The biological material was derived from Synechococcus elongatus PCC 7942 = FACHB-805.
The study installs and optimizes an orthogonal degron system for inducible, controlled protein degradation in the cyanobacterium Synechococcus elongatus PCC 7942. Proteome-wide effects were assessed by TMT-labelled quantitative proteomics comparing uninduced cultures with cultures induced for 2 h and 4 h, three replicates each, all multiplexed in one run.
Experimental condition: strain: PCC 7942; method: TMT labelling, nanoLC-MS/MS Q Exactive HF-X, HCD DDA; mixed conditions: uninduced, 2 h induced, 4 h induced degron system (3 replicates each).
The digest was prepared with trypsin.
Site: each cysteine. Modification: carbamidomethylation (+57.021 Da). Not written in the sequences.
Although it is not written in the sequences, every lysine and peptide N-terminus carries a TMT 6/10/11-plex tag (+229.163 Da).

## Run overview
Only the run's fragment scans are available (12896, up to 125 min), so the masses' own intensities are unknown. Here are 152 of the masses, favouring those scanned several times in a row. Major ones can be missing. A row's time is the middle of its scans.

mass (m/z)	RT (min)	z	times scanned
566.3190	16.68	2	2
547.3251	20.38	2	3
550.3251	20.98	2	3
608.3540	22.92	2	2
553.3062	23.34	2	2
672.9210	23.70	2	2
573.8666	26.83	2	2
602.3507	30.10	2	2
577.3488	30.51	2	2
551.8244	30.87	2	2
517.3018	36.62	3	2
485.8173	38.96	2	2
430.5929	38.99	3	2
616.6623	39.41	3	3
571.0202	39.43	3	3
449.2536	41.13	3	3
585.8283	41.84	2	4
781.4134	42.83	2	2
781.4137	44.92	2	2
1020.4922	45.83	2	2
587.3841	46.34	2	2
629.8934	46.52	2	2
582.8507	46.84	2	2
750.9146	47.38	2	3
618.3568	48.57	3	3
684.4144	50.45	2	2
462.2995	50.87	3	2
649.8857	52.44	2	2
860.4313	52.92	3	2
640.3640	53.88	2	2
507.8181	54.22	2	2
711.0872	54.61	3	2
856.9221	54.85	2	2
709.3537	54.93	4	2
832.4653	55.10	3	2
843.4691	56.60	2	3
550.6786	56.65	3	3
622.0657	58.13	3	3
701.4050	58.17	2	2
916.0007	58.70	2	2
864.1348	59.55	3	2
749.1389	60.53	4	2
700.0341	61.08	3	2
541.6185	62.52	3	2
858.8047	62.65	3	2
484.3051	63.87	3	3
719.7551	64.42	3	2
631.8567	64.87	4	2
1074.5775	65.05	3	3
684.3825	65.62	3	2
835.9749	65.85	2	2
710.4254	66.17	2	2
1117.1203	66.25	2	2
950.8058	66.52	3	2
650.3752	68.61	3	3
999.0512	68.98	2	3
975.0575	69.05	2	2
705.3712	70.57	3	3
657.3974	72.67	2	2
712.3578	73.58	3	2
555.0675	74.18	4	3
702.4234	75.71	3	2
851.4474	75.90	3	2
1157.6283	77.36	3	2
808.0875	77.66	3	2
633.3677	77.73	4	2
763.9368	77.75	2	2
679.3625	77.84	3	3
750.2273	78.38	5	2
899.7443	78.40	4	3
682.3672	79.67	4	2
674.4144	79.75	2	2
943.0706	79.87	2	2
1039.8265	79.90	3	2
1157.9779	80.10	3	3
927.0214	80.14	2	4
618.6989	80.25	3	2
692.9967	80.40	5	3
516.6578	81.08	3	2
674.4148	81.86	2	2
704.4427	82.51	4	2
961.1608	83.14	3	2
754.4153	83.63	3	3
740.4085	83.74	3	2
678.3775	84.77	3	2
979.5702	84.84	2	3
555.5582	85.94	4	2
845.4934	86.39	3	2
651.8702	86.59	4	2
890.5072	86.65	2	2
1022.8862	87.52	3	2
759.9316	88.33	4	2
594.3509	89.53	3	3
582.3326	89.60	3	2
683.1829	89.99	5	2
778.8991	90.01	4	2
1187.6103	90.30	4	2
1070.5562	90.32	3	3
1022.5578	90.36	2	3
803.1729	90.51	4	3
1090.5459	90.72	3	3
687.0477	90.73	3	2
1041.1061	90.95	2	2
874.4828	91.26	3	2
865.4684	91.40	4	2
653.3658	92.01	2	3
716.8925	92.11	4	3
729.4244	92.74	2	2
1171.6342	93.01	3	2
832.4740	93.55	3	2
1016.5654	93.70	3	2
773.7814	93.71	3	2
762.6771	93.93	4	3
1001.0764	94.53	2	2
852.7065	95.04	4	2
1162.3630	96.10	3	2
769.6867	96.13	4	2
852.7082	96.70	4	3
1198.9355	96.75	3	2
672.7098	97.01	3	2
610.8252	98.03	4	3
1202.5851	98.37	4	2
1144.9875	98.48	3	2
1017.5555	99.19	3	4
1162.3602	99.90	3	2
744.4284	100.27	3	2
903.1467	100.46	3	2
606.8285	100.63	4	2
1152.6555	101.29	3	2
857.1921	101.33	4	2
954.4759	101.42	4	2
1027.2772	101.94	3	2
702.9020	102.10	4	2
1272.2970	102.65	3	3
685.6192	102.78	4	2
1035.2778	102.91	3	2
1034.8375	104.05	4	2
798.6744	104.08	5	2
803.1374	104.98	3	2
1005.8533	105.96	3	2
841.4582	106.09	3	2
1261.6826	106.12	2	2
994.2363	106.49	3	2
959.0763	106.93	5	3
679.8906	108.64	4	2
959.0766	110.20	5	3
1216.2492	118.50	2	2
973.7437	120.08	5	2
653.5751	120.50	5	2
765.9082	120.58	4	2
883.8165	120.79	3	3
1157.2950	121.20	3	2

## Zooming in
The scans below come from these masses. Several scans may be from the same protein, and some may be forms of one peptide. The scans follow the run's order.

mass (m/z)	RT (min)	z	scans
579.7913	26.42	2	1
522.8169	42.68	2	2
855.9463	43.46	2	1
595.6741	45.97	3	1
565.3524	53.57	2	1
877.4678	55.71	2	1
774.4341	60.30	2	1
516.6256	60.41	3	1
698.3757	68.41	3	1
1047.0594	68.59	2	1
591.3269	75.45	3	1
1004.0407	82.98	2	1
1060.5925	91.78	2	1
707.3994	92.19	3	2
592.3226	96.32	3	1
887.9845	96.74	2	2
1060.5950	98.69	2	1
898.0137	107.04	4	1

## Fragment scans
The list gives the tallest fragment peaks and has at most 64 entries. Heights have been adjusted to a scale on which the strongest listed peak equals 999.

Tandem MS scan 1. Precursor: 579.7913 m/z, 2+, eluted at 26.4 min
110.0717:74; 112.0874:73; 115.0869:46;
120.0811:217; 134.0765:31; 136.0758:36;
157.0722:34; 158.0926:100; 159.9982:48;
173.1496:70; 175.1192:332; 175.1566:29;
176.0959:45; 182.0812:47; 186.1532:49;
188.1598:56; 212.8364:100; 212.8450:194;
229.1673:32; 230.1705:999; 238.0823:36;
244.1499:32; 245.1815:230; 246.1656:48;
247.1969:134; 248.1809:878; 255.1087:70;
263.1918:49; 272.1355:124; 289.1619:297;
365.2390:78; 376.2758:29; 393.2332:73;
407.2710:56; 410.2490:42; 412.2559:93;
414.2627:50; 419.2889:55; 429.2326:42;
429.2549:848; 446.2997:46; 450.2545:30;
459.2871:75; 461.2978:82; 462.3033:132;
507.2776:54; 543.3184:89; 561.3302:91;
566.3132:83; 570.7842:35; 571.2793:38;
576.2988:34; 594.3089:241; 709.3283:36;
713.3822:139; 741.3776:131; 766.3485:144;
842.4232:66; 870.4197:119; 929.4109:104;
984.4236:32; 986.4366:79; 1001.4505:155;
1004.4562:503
Ranking: {"YGGSFENR": "99%"}
Protein: NADH:flavin oxidoreductases Old Yellow Enzyme family-like (Synpcc7942_0473, Q31R14)
Peak identities:
* 175.1192 = y1+
* 289.1619 = y2+
* 709.3283 = y6+
* 766.3485 = y7+
* 393.2332 = b1+
* 450.2545 = b2+
* 507.2776 = b3+
* 594.3089 = b4+
* 741.3776 = b5+
* 870.4197 = b6+
* 158.0926 = y1-NH3+
* 272.1355 = y2-NH3+
* 576.2988 = b4-H2O+
* 365.2390 = a1+
* 566.3132 = a4+
* 713.3822 = a5+
* 842.4232 = a6+
* 570.7842 = parent-H2O++
* 571.2793 = parent-NH3++
* 112.0874 = immonium R-NH3
* 120.0811 = immonium F
* 136.0758 = immonium Y
* 230.1705 = whole tag

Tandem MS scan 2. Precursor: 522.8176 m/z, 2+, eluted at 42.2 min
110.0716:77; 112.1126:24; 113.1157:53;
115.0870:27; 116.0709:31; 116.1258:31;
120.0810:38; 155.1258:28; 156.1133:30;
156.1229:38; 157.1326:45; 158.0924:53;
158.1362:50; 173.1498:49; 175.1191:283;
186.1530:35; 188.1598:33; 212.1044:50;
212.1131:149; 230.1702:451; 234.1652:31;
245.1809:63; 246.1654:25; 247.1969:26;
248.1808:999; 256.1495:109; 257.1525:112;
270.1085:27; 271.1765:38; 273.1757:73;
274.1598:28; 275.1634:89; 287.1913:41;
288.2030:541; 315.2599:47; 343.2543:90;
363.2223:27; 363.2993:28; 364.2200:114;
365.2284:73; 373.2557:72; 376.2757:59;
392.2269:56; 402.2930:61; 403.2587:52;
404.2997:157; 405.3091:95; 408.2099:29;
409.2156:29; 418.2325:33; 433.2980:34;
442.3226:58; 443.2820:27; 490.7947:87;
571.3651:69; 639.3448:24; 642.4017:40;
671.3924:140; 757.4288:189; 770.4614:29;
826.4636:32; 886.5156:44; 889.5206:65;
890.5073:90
Ranking: {"LVEADLR": "99%"}
Protein: Uncharacterized protein (Synpcc7942_0167, Q31RX0)
Peak identities:
* 175.1191 = y1+
* 288.2030 = y2+
* 343.2543 = b1+
* 442.3226 = b2+
* 571.3651 = b3+
* 642.4017 = b4+
* 757.4288 = b5+
* 158.0924 = y1-NH3+
* 271.1765 = y2-NH3+
* 315.2599 = a1+
* 230.1702 = whole tag

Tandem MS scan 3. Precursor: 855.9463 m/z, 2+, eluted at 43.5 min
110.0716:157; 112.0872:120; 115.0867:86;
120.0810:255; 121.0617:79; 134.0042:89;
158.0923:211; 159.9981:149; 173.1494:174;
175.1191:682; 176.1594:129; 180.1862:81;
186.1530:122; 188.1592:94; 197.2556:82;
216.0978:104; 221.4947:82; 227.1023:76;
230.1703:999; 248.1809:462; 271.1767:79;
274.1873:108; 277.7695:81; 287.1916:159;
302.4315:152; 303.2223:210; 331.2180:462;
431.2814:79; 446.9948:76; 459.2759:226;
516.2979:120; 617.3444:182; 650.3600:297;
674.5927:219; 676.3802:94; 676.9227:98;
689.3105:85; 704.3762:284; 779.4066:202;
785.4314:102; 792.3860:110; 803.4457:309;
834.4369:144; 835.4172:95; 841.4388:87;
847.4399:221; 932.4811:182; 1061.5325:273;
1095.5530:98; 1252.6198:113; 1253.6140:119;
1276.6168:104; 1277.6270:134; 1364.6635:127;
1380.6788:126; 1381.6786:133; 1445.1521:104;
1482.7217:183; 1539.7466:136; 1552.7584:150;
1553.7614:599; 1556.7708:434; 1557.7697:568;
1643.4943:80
Ranking: {"TQGTSVEESQFLR": "99%"}
Protein: Uncharacterized protein (SEA0044, Q8GIS8)
Peak identities:
* 175.1191 = y1+
* 650.3600 = y5+
* 779.4066 = y6+
* 1252.6198 = y11+
* 1380.6788 = y12+
* 331.2180 = b1+
* 459.2759 = b2+
* 516.2979 = b3+
* 617.3444 = b4+
* 704.3762 = b5+
* 803.4457 = b6+
* 932.4811 = b7+
* 1061.5325 = b8+
* 1276.6168 = b10+
* 158.0923 = y1-NH3+
* 271.1767 = y2-NH3+
* 785.4314 = b6-H2O+
* 303.2223 = a1+
* 431.2814 = a2+
* 676.3802 = a5+
* 847.4399 = parent-NH3++
* 112.0872 = immonium R-NH3
* 120.0810 = immonium F
* 230.1703 = whole tag
* 1253.6140 = y11+ iso1
* 1277.6270 = b10+ iso1
* 1381.6786 = y12+ iso1

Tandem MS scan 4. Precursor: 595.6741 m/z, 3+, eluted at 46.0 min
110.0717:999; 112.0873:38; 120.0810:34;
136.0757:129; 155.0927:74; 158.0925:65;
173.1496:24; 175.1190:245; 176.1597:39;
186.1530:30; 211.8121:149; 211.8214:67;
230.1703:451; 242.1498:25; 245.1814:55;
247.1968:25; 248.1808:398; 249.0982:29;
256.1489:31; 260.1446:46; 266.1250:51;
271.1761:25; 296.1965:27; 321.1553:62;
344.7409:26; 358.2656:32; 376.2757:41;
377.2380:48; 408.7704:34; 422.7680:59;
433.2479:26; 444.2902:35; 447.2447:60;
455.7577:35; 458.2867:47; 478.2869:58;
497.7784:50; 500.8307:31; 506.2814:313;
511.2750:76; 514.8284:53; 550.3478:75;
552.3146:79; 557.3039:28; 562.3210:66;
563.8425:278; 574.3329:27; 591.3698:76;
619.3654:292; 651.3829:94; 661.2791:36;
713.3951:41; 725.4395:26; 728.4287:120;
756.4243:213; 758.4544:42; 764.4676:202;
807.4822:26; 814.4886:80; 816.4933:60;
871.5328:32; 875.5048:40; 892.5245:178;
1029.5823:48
Ranking: {"FELHHQLVTLYR": "99%"}
Protein: Uncharacterized protein (Synpcc7942_0167, Q31RX0)
Peak identities:
* 175.1190 = y1+
* 552.3146 = y4+
* 651.3829 = y5+
* 764.4676 = y6+
* 892.5245 = y7+
* 1029.5823 = y8+
* 377.2380 = b1+
* 506.2814 = b2+
* 619.3654 = b3+
* 756.4243 = b4+
* 447.2447 = b5++
* 511.2750 = b6++
* 158.0925 = y1-NH3+
* 321.1553 = y2-NH3+
* 875.5048 = y7-NH3+
* 478.2869 = a2+
* 591.3698 = a3+
* 728.4287 = a4+
* 242.1498 = int(QL)
* 266.1250 = int(HQ)
* 110.0717 = immonium H
* 112.0873 = immonium R-NH3
* 120.0810 = immonium F
* 136.0757 = immonium Y
* 230.1703 = whole tag

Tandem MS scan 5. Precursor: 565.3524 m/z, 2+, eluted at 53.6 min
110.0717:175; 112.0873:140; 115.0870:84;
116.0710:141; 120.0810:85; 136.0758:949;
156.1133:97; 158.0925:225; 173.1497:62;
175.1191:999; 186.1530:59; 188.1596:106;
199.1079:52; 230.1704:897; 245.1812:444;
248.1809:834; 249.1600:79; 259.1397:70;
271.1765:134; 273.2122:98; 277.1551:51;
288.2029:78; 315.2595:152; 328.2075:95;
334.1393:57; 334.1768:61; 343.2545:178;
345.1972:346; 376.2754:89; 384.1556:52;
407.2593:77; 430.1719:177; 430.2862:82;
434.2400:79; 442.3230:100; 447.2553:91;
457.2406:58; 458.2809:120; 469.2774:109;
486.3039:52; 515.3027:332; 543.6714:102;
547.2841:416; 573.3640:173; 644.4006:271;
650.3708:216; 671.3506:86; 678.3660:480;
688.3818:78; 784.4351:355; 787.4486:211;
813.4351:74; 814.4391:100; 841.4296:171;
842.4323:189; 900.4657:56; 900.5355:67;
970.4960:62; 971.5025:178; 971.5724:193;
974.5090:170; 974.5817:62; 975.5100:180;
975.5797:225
Ranking: {"IVMAPLTR": "99%"}
Protein: NADH:flavin oxidoreductases Old Yellow Enzyme family-like (Synpcc7942_0473, Q31R14)
Peak identities:
* 175.1191 = y1+
* 486.3039 = y4+
* 688.3818 = y6+
* 787.4486 = y7+
* 343.2545 = b1+
* 442.3230 = b2+
* 573.3640 = b3+
* 644.4006 = b4+
* 158.0925 = y1-NH3+
* 259.1397 = y2-NH3+
* 469.2774 = y4-NH3+
* 671.3506 = y6-NH3+
* 315.2595 = a1+
* 112.0873 = immonium R-NH3
* 230.1704 = whole tag
Apparently also in the isolation window: DIGYYLR, 2+, precursor 564.82. Ions: y2+ 288.2029, b2+ 458.2809, b3+ 515.3027, b4+ 678.3660, y6+ 784.4351, b5+ 841.4296

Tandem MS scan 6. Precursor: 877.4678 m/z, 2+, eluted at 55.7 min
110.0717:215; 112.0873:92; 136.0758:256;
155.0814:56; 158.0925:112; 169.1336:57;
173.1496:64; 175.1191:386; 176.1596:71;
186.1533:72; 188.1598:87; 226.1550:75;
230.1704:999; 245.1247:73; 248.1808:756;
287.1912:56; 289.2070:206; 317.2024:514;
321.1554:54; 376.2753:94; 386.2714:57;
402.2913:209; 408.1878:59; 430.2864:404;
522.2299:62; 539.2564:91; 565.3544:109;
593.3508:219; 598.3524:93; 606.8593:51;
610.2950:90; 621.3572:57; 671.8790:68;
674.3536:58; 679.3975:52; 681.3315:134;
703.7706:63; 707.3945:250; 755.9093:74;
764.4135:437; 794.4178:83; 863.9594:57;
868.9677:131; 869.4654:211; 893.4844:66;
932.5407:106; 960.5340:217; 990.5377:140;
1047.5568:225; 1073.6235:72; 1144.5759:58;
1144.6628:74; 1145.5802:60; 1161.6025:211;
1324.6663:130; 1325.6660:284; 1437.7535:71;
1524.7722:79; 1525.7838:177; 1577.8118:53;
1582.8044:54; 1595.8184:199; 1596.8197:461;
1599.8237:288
Ranking: {"SLYNGPVIAAGGYSR": "90%"}
Protein: NADH:flavin oxidoreductases Old Yellow Enzyme family-like (Synpcc7942_0473, Q31R14)
Peak identities:
* 175.1191 = y1+
* 539.2564 = y5+
* 610.2950 = y6+
* 681.3315 = y7+
* 794.4178 = y8+
* 893.4844 = y9+
* 990.5377 = y10+
* 1047.5568 = y11+
* 1161.6025 = y12+
* 1324.6663 = y13+
* 1437.7535 = y14+
* 317.2024 = b1+
* 430.2864 = b2+
* 593.3508 = b3+
* 707.3945 = b4+
* 764.4135 = b5+
* 960.5340 = b7+
* 1073.6235 = b8+
* 1144.6628 = b9+
* 158.0925 = y1-NH3+
* 245.1247 = y2-NH3+
* 408.1878 = y3-NH3+
* 522.2299 = y5-NH3+
* 1144.5759 = y12-NH3+
* 289.2070 = a1+
* 402.2913 = a2+
* 565.3544 = a3+
* 679.3975 = a4+
* 932.5407 = a7+
* 868.9677 = parent-NH3++
* 155.0814 = int(GP)
* 112.0873 = immonium R-NH3
* 136.0758 = immonium Y
* 230.1704 = whole tag
* 869.4654 = parent-NH3++ iso1
* 1145.5802 = y12-NH3+ iso1

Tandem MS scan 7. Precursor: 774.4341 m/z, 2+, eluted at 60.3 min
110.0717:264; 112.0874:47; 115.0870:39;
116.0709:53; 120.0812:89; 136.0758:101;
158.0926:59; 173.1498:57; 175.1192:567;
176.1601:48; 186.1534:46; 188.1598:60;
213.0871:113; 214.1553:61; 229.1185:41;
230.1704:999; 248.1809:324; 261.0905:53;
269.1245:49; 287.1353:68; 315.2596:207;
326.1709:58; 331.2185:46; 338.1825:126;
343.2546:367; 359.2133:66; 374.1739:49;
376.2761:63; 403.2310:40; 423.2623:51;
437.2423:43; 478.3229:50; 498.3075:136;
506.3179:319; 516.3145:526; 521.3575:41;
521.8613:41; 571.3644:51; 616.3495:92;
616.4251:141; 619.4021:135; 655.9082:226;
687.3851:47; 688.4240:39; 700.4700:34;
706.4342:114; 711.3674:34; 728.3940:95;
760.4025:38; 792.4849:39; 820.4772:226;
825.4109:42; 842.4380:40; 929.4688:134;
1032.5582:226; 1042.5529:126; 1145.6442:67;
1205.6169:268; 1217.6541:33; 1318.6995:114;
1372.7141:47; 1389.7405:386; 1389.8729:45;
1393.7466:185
Ranking: {"LYISNPDLVER": "99%"}
Protein: NADH:flavin oxidoreductases Old Yellow Enzyme family-like (Synpcc7942_0473, Q31R14)
Peak identities:
* 175.1192 = y1+
* 403.2310 = y3+
* 516.3145 = y4+
* 728.3940 = y6+
* 842.4380 = y7+
* 929.4688 = y8+
* 1042.5529 = y9+
* 1205.6169 = y10+
* 343.2546 = b1+
* 506.3179 = b2+
* 619.4021 = b3+
* 706.4342 = b4+
* 820.4772 = b5+
* 1032.5582 = b7+
* 1145.6442 = b8+
* 158.0926 = y1-NH3+
* 287.1353 = y2-NH3+
* 498.3075 = y4-H2O+
* 711.3674 = y6-NH3+
* 825.4109 = y7-NH3+
* 688.4240 = b4-H2O+
* 315.2596 = a1+
* 478.3229 = a2+
* 792.4849 = a5+
* 213.0871 = int(PD)
* 229.1185 = int(DL)
* 326.1709 = int(PDL)
* 112.0874 = immonium R-NH3
* 136.0758 = immonium Y
* 230.1704 = whole tag

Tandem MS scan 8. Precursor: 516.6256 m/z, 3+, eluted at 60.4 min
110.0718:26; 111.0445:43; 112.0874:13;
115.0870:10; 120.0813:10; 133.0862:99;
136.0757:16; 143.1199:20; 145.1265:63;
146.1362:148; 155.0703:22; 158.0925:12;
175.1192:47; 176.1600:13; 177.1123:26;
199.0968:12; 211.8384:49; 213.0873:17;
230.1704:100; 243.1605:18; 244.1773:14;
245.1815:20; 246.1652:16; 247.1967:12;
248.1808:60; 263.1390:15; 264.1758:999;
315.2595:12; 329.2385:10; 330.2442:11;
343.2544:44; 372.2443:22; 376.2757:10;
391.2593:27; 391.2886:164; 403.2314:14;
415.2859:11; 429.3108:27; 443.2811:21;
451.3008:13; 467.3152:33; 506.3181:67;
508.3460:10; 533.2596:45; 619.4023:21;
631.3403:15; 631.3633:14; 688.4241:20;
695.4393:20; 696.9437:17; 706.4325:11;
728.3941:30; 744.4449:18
Same neutral mass as scan 7, at another charge and at about the same time. The peaks in common include scan 7's b1+, b2+, b3+, b4+, y1+, y3+ and y6+.
Ranking: {"LYISNPDLVER": "90%"}
Protein: NADH:flavin oxidoreductases Old Yellow Enzyme family-like (Synpcc7942_0473, Q31R14)
Peak identities:
* 175.1192 = y1+
* 403.2314 = y3+
* 631.3403 = y5+
* 728.3941 = y6+
* 343.2544 = b1+
* 506.3181 = b2+
* 619.4023 = b3+
* 706.4325 = b4+
* 158.0925 = y1-NH3+
* 688.4241 = b4-H2O+
* 315.2595 = a1+
* 112.0874 = immonium R-NH3
* 136.0757 = immonium Y
* 230.1704 = whole tag

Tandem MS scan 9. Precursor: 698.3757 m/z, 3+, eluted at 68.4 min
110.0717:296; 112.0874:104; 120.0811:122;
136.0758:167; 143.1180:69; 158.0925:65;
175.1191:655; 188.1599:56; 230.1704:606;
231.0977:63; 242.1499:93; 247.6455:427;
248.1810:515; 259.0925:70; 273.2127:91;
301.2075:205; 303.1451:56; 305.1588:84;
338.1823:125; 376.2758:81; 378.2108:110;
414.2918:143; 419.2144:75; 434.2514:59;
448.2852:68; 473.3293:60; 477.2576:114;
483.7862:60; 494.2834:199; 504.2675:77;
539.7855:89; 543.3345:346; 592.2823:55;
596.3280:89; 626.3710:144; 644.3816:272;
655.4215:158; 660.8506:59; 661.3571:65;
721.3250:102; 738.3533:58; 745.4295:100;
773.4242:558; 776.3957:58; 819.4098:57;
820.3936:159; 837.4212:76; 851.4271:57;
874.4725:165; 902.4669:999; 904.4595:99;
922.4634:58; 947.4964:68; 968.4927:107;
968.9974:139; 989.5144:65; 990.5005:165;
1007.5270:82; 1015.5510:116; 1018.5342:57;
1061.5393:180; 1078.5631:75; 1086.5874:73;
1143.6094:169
Ranking: {"ALETEEIAGIVEDYRR": "99%"}
Protein: NADH:flavin oxidoreductases Old Yellow Enzyme family-like (Synpcc7942_0473, Q31R14)
Peak identities:
* 175.1191 = y1+
* 494.2834 = y3+
* 247.6455 = y3++
* 305.1588 = y4++
* 738.3533 = y5+
* 837.4212 = y6+
* 419.2144 = y6++
* 1007.5270 = y8+
* 504.2675 = y8++
* 1078.5631 = y9+
* 539.7855 = y9++
* 596.3280 = y10++
* 660.8506 = y11++
* 301.2075 = b1+
* 414.2918 = b2+
* 543.3345 = b3+
* 644.3816 = b4+
* 773.4242 = b5+
* 902.4669 = b6+
* 1015.5510 = b7+
* 1086.5874 = b8+
* 1143.6094 = b9+
* 158.0925 = y1-NH3+
* 477.2576 = y3-NH3+
* 592.2823 = y4-NH3+
* 721.3250 = y5-NH3+
* 819.4098 = y6-H2O+
* 820.3936 = y6-NH3+
* 989.5144 = y8-H2O+
* 990.5005 = y8-NH3+
* 1061.5393 = y9-NH3+
* 626.3710 = b4-H2O+
* 273.2127 = a1+
* 745.4295 = a5+
* 874.4725 = a6+
* 231.0977 = int(ET)
* 242.1499 = int(IAG)
* 259.0925 = int(EE)
* 112.0874 = immonium R-NH3
* 136.0758 = immonium Y
* 230.1704 = whole tag
* 661.3571 = y11++ iso1

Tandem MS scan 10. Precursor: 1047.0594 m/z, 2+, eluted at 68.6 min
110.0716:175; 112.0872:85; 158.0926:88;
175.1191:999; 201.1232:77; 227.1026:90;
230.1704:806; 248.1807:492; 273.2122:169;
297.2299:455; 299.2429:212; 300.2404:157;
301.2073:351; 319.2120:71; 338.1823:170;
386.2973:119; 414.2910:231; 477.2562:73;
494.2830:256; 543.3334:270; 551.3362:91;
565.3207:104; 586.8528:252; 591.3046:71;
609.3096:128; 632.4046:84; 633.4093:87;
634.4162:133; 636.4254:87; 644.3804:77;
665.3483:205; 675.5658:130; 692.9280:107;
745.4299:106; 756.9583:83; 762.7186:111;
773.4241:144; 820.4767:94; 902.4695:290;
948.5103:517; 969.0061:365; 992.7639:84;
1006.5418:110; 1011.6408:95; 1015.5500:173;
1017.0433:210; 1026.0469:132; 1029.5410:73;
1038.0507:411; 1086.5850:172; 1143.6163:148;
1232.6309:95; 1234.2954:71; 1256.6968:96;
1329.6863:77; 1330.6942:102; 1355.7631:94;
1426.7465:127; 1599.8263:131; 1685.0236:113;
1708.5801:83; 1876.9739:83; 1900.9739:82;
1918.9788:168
The same neutral mass as scan 9, at another charge and at about the same time. Shared peaks include that scan's b4+, b5+, b6+, b7+, b8+, b9+, y1+ and y3+.
Ranking: {"ALETEEIAGIVEDYRR": "99%"}
Protein: NADH:flavin oxidoreductases Old Yellow Enzyme family-like (Synpcc7942_0473, Q31R14)
Peak identities:
* 175.1191 = y1+
* 494.2830 = y3+
* 609.3096 = y4+
* 301.2073 = b1+
* 414.2910 = b2+
* 543.3334 = b3+
* 644.3804 = b4+
* 773.4241 = b5+
* 902.4695 = b6+
* 1015.5500 = b7+
* 1086.5850 = b8+
* 1143.6163 = b9+
* 1256.6968 = b10+
* 1355.7631 = b11+
* 1599.8263 = b13+
* 1918.9788 = b15+
* 158.0926 = y1-NH3+
* 477.2562 = y3-NH3+
* 591.3046 = y4-H2O+
* 1900.9739 = b15-H2O+
* 273.2122 = a1+
* 386.2973 = a2+
* 745.4299 = a5+
* 1038.0507 = parent-H2O++
* 112.0872 = immonium R-NH3
* 230.1704 = whole tag

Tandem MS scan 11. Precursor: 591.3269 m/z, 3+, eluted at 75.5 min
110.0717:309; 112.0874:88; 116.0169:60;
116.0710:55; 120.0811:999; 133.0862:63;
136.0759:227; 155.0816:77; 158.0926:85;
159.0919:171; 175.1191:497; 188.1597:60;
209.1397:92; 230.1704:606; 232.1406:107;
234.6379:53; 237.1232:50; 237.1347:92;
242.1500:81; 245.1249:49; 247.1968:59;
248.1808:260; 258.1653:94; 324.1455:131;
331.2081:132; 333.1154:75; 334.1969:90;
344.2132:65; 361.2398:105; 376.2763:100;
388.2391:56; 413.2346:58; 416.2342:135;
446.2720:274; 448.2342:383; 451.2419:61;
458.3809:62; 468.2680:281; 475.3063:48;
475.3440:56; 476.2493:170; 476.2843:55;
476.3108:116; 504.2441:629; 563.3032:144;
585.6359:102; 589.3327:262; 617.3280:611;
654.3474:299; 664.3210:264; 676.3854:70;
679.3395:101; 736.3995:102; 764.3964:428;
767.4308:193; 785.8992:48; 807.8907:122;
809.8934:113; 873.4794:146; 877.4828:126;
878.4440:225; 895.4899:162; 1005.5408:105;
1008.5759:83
Ranking: {"GGCIFLQLWHVGR": "99%"}
Protein: NADH:flavin oxidoreductases Old Yellow Enzyme family-like (Synpcc7942_0473, Q31R14)
Peak identities:
* 175.1191 = y1+
* 232.1406 = y2+
* 331.2081 = y3+
* 468.2680 = y4+
* 234.6379 = y4++
* 654.3474 = y5+
* 767.4308 = y6+
* 895.4899 = y7+
* 1008.5759 = y8+
* 344.2132 = b2+
* 504.2441 = b3+
* 617.3280 = b4+
* 764.3964 = b5+
* 877.4828 = b6+
* 1005.5408 = b7+
* 158.0926 = y1-NH3+
* 451.2419 = y4-NH3+
* 476.2493 = a3+
* 589.3327 = a4+
* 736.3995 = a5+
* 209.1397 = int(HV-CO)
* 237.1347 = int(HV)
* 242.1500 = int(LQ)
* 324.1455 = int(WH)
* 110.0717 = immonium H
* 112.0874 = immonium R-NH3
* 120.0811 = immonium F
* 159.0919 = immonium W
* 230.1704 = whole tag

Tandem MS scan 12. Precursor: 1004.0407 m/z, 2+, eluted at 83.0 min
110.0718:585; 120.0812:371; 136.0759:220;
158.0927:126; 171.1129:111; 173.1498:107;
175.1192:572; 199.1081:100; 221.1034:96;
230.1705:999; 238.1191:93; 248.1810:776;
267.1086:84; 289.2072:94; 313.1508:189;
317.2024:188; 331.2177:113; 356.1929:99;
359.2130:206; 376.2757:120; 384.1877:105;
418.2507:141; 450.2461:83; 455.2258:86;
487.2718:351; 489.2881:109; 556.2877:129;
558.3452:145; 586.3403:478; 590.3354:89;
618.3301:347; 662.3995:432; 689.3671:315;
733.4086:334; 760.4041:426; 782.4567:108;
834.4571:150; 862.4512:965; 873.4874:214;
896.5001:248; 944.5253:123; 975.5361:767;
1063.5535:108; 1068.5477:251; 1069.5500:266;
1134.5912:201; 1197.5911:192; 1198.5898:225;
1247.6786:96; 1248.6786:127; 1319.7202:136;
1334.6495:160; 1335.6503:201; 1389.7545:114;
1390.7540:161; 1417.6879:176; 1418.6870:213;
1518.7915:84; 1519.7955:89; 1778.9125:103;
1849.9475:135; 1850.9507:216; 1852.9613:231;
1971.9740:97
Ranking: {"STAEAAIASGAADLVAFGR": "99%"}
Protein: NADH:flavin oxidoreductases Old Yellow Enzyme family-like (Synpcc7942_0473, Q31R14)
Peak identities:
* 175.1192 = y1+
* 450.2461 = y4+
* 662.3995 = y6+
* 1063.5535 = y11+
* 1134.5912 = y12+
* 1247.6786 = y13+
* 1389.7545 = y15+
* 1518.7915 = y16+
* 317.2024 = b1+
* 418.2507 = b2+
* 489.2881 = b3+
* 618.3301 = b4+
* 689.3671 = b5+
* 760.4041 = b6+
* 873.4874 = b7+
* 944.5253 = b8+
* 158.0927 = y1-NH3+
* 289.2072 = a1+
* 590.3354 = a4+
* 120.0812 = immonium F
* 230.1705 = whole tag
* 1248.6786 = y13+ iso1
* 1390.7540 = y15+ iso1
* 1519.7955 = y16+ iso1

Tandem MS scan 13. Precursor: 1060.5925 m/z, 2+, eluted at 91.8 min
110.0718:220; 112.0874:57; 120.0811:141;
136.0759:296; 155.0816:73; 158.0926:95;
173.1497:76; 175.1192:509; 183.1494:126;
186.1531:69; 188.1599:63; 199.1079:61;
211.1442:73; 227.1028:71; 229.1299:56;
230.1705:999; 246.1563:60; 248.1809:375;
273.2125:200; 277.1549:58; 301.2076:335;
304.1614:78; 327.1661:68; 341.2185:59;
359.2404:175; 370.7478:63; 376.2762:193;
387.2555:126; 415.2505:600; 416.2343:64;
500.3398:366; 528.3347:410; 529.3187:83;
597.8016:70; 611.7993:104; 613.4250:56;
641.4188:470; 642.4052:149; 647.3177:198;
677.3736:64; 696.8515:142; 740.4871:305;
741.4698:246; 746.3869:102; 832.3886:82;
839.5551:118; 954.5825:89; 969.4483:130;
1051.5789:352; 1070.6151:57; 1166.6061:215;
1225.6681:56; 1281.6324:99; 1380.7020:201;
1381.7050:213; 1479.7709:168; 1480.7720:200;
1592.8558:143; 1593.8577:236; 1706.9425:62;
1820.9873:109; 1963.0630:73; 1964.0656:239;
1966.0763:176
Ranking: {"ANILVVDDSSLYLELAR": "99%"}
Protein: CheY (cheY, Q79PF9)
Peak identities:
* 175.1192 = y1+
* 246.1563 = y2+
* 359.2404 = y3+
* 1051.5789 = y9+
* 1166.6061 = y10+
* 1281.6324 = y11+
* 1380.7020 = y12+
* 1479.7709 = y13+
* 1592.8558 = y14+
* 301.2076 = b1+
* 415.2505 = b2+
* 528.3347 = b3+
* 641.4188 = b4+
* 740.4871 = b5+
* 839.5551 = b6+
* 954.5825 = b7+
* 158.0926 = y1-NH3+
* 229.1299 = y2-NH3+
* 1225.6681 = b10-H2O+
* 273.2125 = a1+
* 387.2555 = a2+
* 500.3398 = a3+
* 613.4250 = a4+
* 277.1549 = int(LY)
* 341.2185 = int(NIL)
* 112.0874 = immonium R-NH3
* 136.0759 = immonium Y
* 230.1705 = whole tag
* 1381.7050 = y12+ iso1
* 1480.7720 = y13+ iso1
* 1593.8577 = y14+ iso1

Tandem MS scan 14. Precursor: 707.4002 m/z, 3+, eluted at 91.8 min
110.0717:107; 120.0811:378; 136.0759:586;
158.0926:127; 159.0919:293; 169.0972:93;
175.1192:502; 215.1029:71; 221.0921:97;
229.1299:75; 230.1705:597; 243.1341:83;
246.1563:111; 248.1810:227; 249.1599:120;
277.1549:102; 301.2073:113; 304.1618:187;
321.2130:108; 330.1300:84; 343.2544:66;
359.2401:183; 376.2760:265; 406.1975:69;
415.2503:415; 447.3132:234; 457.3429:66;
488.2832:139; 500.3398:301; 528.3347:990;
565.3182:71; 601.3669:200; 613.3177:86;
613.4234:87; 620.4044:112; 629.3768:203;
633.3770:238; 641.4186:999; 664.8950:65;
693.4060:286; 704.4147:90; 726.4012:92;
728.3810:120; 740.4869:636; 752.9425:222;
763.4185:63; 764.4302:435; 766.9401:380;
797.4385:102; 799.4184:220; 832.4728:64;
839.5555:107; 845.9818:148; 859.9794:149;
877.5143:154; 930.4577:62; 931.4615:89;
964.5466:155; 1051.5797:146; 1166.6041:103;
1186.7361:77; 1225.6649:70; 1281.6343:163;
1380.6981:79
The same neutral mass as scan 13, in a different charge state and at about the same time. The peaks in common include that scan's b6+, y1+, y2+, y3+, y9+, y10+, y11+ and y12+.
Ranking: {"ANILVVDDSSLYLELAR": "99%"}
Protein: CheY (cheY, Q79PF9)
Peak identities:
* 175.1192 = y1+
* 246.1563 = y2+
* 359.2401 = y3+
* 488.2832 = y4+
* 601.3669 = y5+
* 764.4302 = y6+
* 877.5143 = y7+
* 964.5466 = y8+
* 1051.5797 = y9+
* 1166.6041 = y10+
* 1281.6343 = y11+
* 1380.6981 = y12+
* 301.2073 = b1+
* 415.2503 = b2+
* 528.3347 = b3+
* 641.4186 = b4+
* 740.4869 = b5+
* 839.5555 = b6+
* 158.0926 = y1-NH3+
* 229.1299 = y2-NH3+
* 1225.6649 = b10-H2O+
* 500.3398 = a3+
* 613.4234 = a4+
* 215.1029 = int(VD)
* 243.1341 = int(LE)
* 249.1599 = int(LY-CO)
* 277.1549 = int(LY)
* 330.1300 = int(VDD)
* 406.1975 = int(YLE)
* 136.0759 = immonium Y
* 230.1705 = whole tag

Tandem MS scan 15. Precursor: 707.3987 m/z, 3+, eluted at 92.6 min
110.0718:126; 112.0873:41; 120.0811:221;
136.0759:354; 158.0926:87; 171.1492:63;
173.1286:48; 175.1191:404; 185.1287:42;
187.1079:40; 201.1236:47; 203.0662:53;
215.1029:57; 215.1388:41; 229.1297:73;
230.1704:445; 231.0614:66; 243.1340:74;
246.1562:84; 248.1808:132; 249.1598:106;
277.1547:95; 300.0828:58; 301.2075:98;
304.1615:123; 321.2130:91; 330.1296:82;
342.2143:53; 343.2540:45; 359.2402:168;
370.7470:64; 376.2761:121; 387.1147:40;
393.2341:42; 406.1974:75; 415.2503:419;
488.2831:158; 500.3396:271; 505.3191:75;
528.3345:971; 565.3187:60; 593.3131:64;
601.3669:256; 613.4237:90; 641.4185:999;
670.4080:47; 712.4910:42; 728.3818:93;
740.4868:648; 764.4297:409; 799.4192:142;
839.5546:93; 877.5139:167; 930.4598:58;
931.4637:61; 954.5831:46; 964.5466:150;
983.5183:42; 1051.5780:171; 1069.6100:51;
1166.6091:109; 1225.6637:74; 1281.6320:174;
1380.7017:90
Same neutral mass as scan 13, at another charge. Shared peaks include that scan's b7+, y1+, y2+, y3+, y9+, y10+, y11+ and y12+.
Ranking: {"ANILVVDDSSLYLELAR": "99%"}
Protein: CheY (cheY, Q79PF9)
Peak identities:
* 175.1191 = y1+
* 246.1562 = y2+
* 359.2402 = y3+
* 488.2831 = y4+
* 601.3669 = y5+
* 764.4297 = y6+
* 877.5139 = y7+
* 964.5466 = y8+
* 1051.5780 = y9+
* 1166.6091 = y10+
* 1281.6320 = y11+
* 1380.7017 = y12+
* 301.2075 = b1+
* 415.2503 = b2+
* 528.3345 = b3+
* 641.4185 = b4+
* 740.4868 = b5+
* 839.5546 = b6+
* 954.5831 = b7+
* 1069.6100 = b8+
* 158.0926 = y1-NH3+
* 229.1297 = y2-NH3+
* 342.2143 = y3-NH3+
* 1225.6637 = b10-H2O+
* 500.3396 = a3+
* 613.4237 = a4+
* 712.4910 = a5+
* 173.1286 = int(SL-CO)
* 185.1287 = int(LA)
* 187.1079 = int(VD-CO)
* 201.1236 = int(SL)
* 203.0662 = int(DS)
* 215.1029 = int(VD)
* 215.1388 = int(LE-CO)
* 231.0614 = int(DD)
* 243.1340 = int(LE)
* 249.1598 = int(LY-CO)
* 277.1547 = int(LY)
* 330.1296 = int(VDD)
* 406.1974 = int(YLE)
* 112.0873 = immonium R-NH3
* 136.0759 = immonium Y
* 230.1704 = whole tag

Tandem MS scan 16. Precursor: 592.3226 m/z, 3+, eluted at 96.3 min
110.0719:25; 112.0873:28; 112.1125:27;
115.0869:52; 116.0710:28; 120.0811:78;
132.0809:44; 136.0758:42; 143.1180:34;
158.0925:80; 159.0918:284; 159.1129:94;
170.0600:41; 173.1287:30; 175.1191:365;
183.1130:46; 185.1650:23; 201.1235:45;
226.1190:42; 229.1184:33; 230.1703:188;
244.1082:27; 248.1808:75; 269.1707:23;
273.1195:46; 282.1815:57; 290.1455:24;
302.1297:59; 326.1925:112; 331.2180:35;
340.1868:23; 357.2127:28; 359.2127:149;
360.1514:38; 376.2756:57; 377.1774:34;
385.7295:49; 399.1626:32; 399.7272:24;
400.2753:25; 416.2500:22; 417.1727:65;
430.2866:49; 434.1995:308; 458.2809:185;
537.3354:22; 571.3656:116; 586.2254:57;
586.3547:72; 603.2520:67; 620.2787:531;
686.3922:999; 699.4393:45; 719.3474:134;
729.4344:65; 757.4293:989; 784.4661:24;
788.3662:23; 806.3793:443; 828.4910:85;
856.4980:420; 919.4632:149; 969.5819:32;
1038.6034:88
Ranking: {"EVLDAVISVWGSDR": "99%"}
Protein: NADH:flavin oxidoreductases Old Yellow Enzyme family-like (Synpcc7942_0473, Q31R14)
Peak identities:
* 175.1191 = y1+
* 290.1455 = y2+
* 377.1774 = y3+
* 434.1995 = y4+
* 620.2787 = y5+
* 719.3474 = y6+
* 806.3793 = y7+
* 919.4632 = y8+
* 359.2127 = b1+
* 458.2809 = b2+
* 571.3656 = b3+
* 686.3922 = b4+
* 757.4293 = b5+
* 856.4980 = b6+
* 969.5819 = b7+
* 158.0925 = y1-NH3+
* 273.1195 = y2-NH3+
* 360.1514 = y3-NH3+
* 417.1727 = y4-NH3+
* 603.2520 = y5-NH3+
* 302.1297 = y5-NH3++
* 788.3662 = y7-H2O+
* 1038.6034 = b8-H2O+
* 331.2180 = a1+
* 430.2866 = a2+
* 729.4344 = a5+
* 173.1287 = int(IS-CO)
* 183.1130 = int(IS-H2O)
* 201.1235 = int(IS)
* 229.1184 = int(LD)
* 244.1082 = int(WG)
* 112.0873 = immonium R-NH3
* 159.0918 = immonium W
* 230.1703 = whole tag

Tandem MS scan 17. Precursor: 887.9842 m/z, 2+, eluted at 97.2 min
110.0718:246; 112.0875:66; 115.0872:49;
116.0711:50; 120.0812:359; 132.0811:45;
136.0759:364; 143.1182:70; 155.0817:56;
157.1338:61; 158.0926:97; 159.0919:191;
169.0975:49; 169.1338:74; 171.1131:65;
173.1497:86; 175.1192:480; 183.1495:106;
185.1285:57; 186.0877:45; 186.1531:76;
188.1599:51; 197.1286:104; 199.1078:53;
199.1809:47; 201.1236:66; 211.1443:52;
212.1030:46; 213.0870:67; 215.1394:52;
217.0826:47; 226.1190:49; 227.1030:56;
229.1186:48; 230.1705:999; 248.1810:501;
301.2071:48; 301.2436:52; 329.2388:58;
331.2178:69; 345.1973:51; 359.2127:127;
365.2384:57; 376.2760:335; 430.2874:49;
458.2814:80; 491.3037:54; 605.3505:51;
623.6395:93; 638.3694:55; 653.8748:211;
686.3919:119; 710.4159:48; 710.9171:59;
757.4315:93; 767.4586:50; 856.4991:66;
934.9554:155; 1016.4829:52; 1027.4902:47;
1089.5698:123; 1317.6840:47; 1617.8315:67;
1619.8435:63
The same neutral mass as scan 16, at another charge. Recurring here: scan 16's b1+, b2+, b4+, b5+, b6+ and y1+.
Ranking: {"EVLDAVISVWGSDR": "90%"}
Protein: NADH:flavin oxidoreductases Old Yellow Enzyme family-like (Synpcc7942_0473, Q31R14)
Peak identities:
* 175.1192 = y1+
* 1089.5698 = y10+
* 1317.6840 = y12+
* 359.2127 = b1+
* 458.2814 = b2+
* 686.3919 = b4+
* 757.4315 = b5+
* 856.4991 = b6+
* 158.0926 = y1-NH3+
* 331.2178 = a1+
* 430.2874 = a2+
* 112.0875 = immonium R-NH3
* 159.0919 = immonium W
* 230.1705 = whole tag

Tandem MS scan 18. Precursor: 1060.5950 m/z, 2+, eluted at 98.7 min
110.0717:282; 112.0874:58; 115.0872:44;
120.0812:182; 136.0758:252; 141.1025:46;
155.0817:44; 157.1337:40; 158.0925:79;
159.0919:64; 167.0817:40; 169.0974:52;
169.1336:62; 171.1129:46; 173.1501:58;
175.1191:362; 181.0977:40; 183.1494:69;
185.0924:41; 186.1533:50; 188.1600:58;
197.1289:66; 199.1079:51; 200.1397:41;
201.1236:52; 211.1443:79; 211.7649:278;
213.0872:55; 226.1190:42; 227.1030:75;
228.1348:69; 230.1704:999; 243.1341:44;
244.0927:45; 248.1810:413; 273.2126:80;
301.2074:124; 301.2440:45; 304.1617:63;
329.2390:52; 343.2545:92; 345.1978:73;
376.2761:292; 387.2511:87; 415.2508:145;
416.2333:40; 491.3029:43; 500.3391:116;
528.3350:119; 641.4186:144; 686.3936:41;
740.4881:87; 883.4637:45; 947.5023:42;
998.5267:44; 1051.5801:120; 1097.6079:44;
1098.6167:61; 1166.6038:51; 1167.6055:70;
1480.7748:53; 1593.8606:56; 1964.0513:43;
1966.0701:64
Same neutral mass as scan 15, in a different charge state, but 6 min later. Recurring here: that scan's b1+, b2+, b3+, b4+, b5+, y1+, y9+ and y10+.
Ranking: {"ANILVVDDSSLYLELAR": "99%"}
Protein: CheY (cheY, Q79PF9)
Peak identities:
* 175.1191 = y1+
* 1051.5801 = y9+
* 1166.6038 = y10+
* 301.2074 = b1+
* 415.2508 = b2+
* 528.3350 = b3+
* 641.4186 = b4+
* 740.4881 = b5+
* 158.0925 = y1-NH3+
* 273.2126 = a1+
* 500.3391 = a3+
* 112.0874 = immonium R-NH3
* 136.0758 = immonium Y
* 230.1704 = whole tag
* 1167.6055 = y10+ iso1

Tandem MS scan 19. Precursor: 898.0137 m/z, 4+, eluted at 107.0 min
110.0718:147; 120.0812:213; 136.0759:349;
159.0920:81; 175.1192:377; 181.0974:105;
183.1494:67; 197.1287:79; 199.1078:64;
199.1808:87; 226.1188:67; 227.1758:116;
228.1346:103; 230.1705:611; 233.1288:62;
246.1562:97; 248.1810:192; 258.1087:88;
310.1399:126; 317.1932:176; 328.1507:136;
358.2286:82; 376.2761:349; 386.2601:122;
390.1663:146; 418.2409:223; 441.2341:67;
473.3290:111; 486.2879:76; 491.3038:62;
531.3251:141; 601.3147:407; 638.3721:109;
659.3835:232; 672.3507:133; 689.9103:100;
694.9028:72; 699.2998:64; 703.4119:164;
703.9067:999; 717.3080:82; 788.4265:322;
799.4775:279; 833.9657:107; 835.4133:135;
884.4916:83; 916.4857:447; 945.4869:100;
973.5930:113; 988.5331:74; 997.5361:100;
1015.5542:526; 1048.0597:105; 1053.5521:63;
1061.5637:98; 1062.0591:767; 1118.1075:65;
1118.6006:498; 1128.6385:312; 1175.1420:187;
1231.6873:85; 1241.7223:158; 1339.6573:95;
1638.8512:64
Ranking: {"QGANAYLTKPYEPTELLLLVQEQLTAAR": "99%"}
Protein: CheY (cheY, Q79PF9)
Peak identities:
* 175.1192 = y1+
* 246.1562 = y2+
* 317.1932 = y3+
* 418.2409 = y4+
* 531.3251 = y5+
* 659.3835 = y6+
* 788.4265 = y7+
* 916.4857 = y8+
* 1015.5542 = y9+
* 1128.6385 = y10+
* 1241.7223 = y11+
* 358.2286 = b1+
* 486.2879 = b3+
* 703.4119 = b9++
* 1061.5637 = b15++
* 1118.1075 = b16++
* 997.5361 = y9-H2O+
* 694.9028 = b9-NH3++
* 988.5331 = b14-NH3++
* 310.1399 = int(EPT-H2O)
* 328.1507 = int(EPT)
* 390.1663 = int(PYE)
* 441.2341 = int(PTEL)
* 717.3080 = int(PYEPTE)
* 136.0759 = immonium Y
* 230.1705 = whole tag

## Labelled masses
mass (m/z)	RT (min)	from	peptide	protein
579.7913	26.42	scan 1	YGGSFENR	NADH:flavin oxidoreductases Old Yellow Enzyme family-like (Q31R14)
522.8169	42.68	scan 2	LVEADLR	Uncharacterized protein (Q31RX0)
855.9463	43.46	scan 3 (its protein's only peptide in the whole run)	TQGTSVEESQFLR	Uncharacterized protein (Q8GIS8) (rests on one peptide)
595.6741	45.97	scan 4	FELHHQLVTLYR	Uncharacterized protein (Q31RX0)
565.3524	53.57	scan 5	IVMAPLTR	NADH:flavin oxidoreductases Old Yellow Enzyme family-like (Q31R14)
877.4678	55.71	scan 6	SLYNGPVIAAGGYSR	NADH:flavin oxidoreductases Old Yellow Enzyme family-like (Q31R14)
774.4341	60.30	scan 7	LYISNPDLVER	NADH:flavin oxidoreductases Old Yellow Enzyme family-like (Q31R14)
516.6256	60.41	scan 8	LYISNPDLVER	NADH:flavin oxidoreductases Old Yellow Enzyme family-like (Q31R14)
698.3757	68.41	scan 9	ALETEEIAGIVEDYRR	NADH:flavin oxidoreductases Old Yellow Enzyme family-like (Q31R14)
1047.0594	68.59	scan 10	ALETEEIAGIVEDYRR	NADH:flavin oxidoreductases Old Yellow Enzyme family-like (Q31R14)
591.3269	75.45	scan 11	GGCIFLQLWHVGR	NADH:flavin oxidoreductases Old Yellow Enzyme family-like (Q31R14)
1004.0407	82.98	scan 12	STAEAAIASGAADLVAFGR	NADH:flavin oxidoreductases Old Yellow Enzyme family-like (Q31R14)
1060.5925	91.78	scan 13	ANILVVDDSSLYLELAR	cheY
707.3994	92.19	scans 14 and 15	ANILVVDDSSLYLELAR	cheY
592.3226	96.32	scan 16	EVLDAVISVWGSDR	NADH:flavin oxidoreductases Old Yellow Enzyme family-like (Q31R14)
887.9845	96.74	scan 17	EVLDAVISVWGSDR	NADH:flavin oxidoreductases Old Yellow Enzyme family-like (Q31R14)
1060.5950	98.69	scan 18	ANILVVDDSSLYLELAR	cheY
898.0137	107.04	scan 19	QGANAYLTKPYEPTELLLLVQEQLTAAR	cheY

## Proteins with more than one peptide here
- Scans 1, 5, 6, 7, 8, 9, 10, 11, 12, 16 and 17: 8 peptides of NADH:flavin oxidoreductases Old Yellow Enzyme family-like (Synpcc7942_0473, Q31R14). These scans cover residues 22-29, 96-108, 147-162, 200-207, 213-226 and 290-334 of its 368 residues.
- Scans 2 and 4: 2 peptides of Uncharacterized protein (Synpcc7942_0167, Q31RX0). These scans cover residues 10-21 and 27-33 of its 76 residues.
- Scans 13, 14, 15, 18 and 19: 2 peptides of CheY (cheY, Q79PF9). These scans cover residues 2-18 and 96-123 of its 125 residues.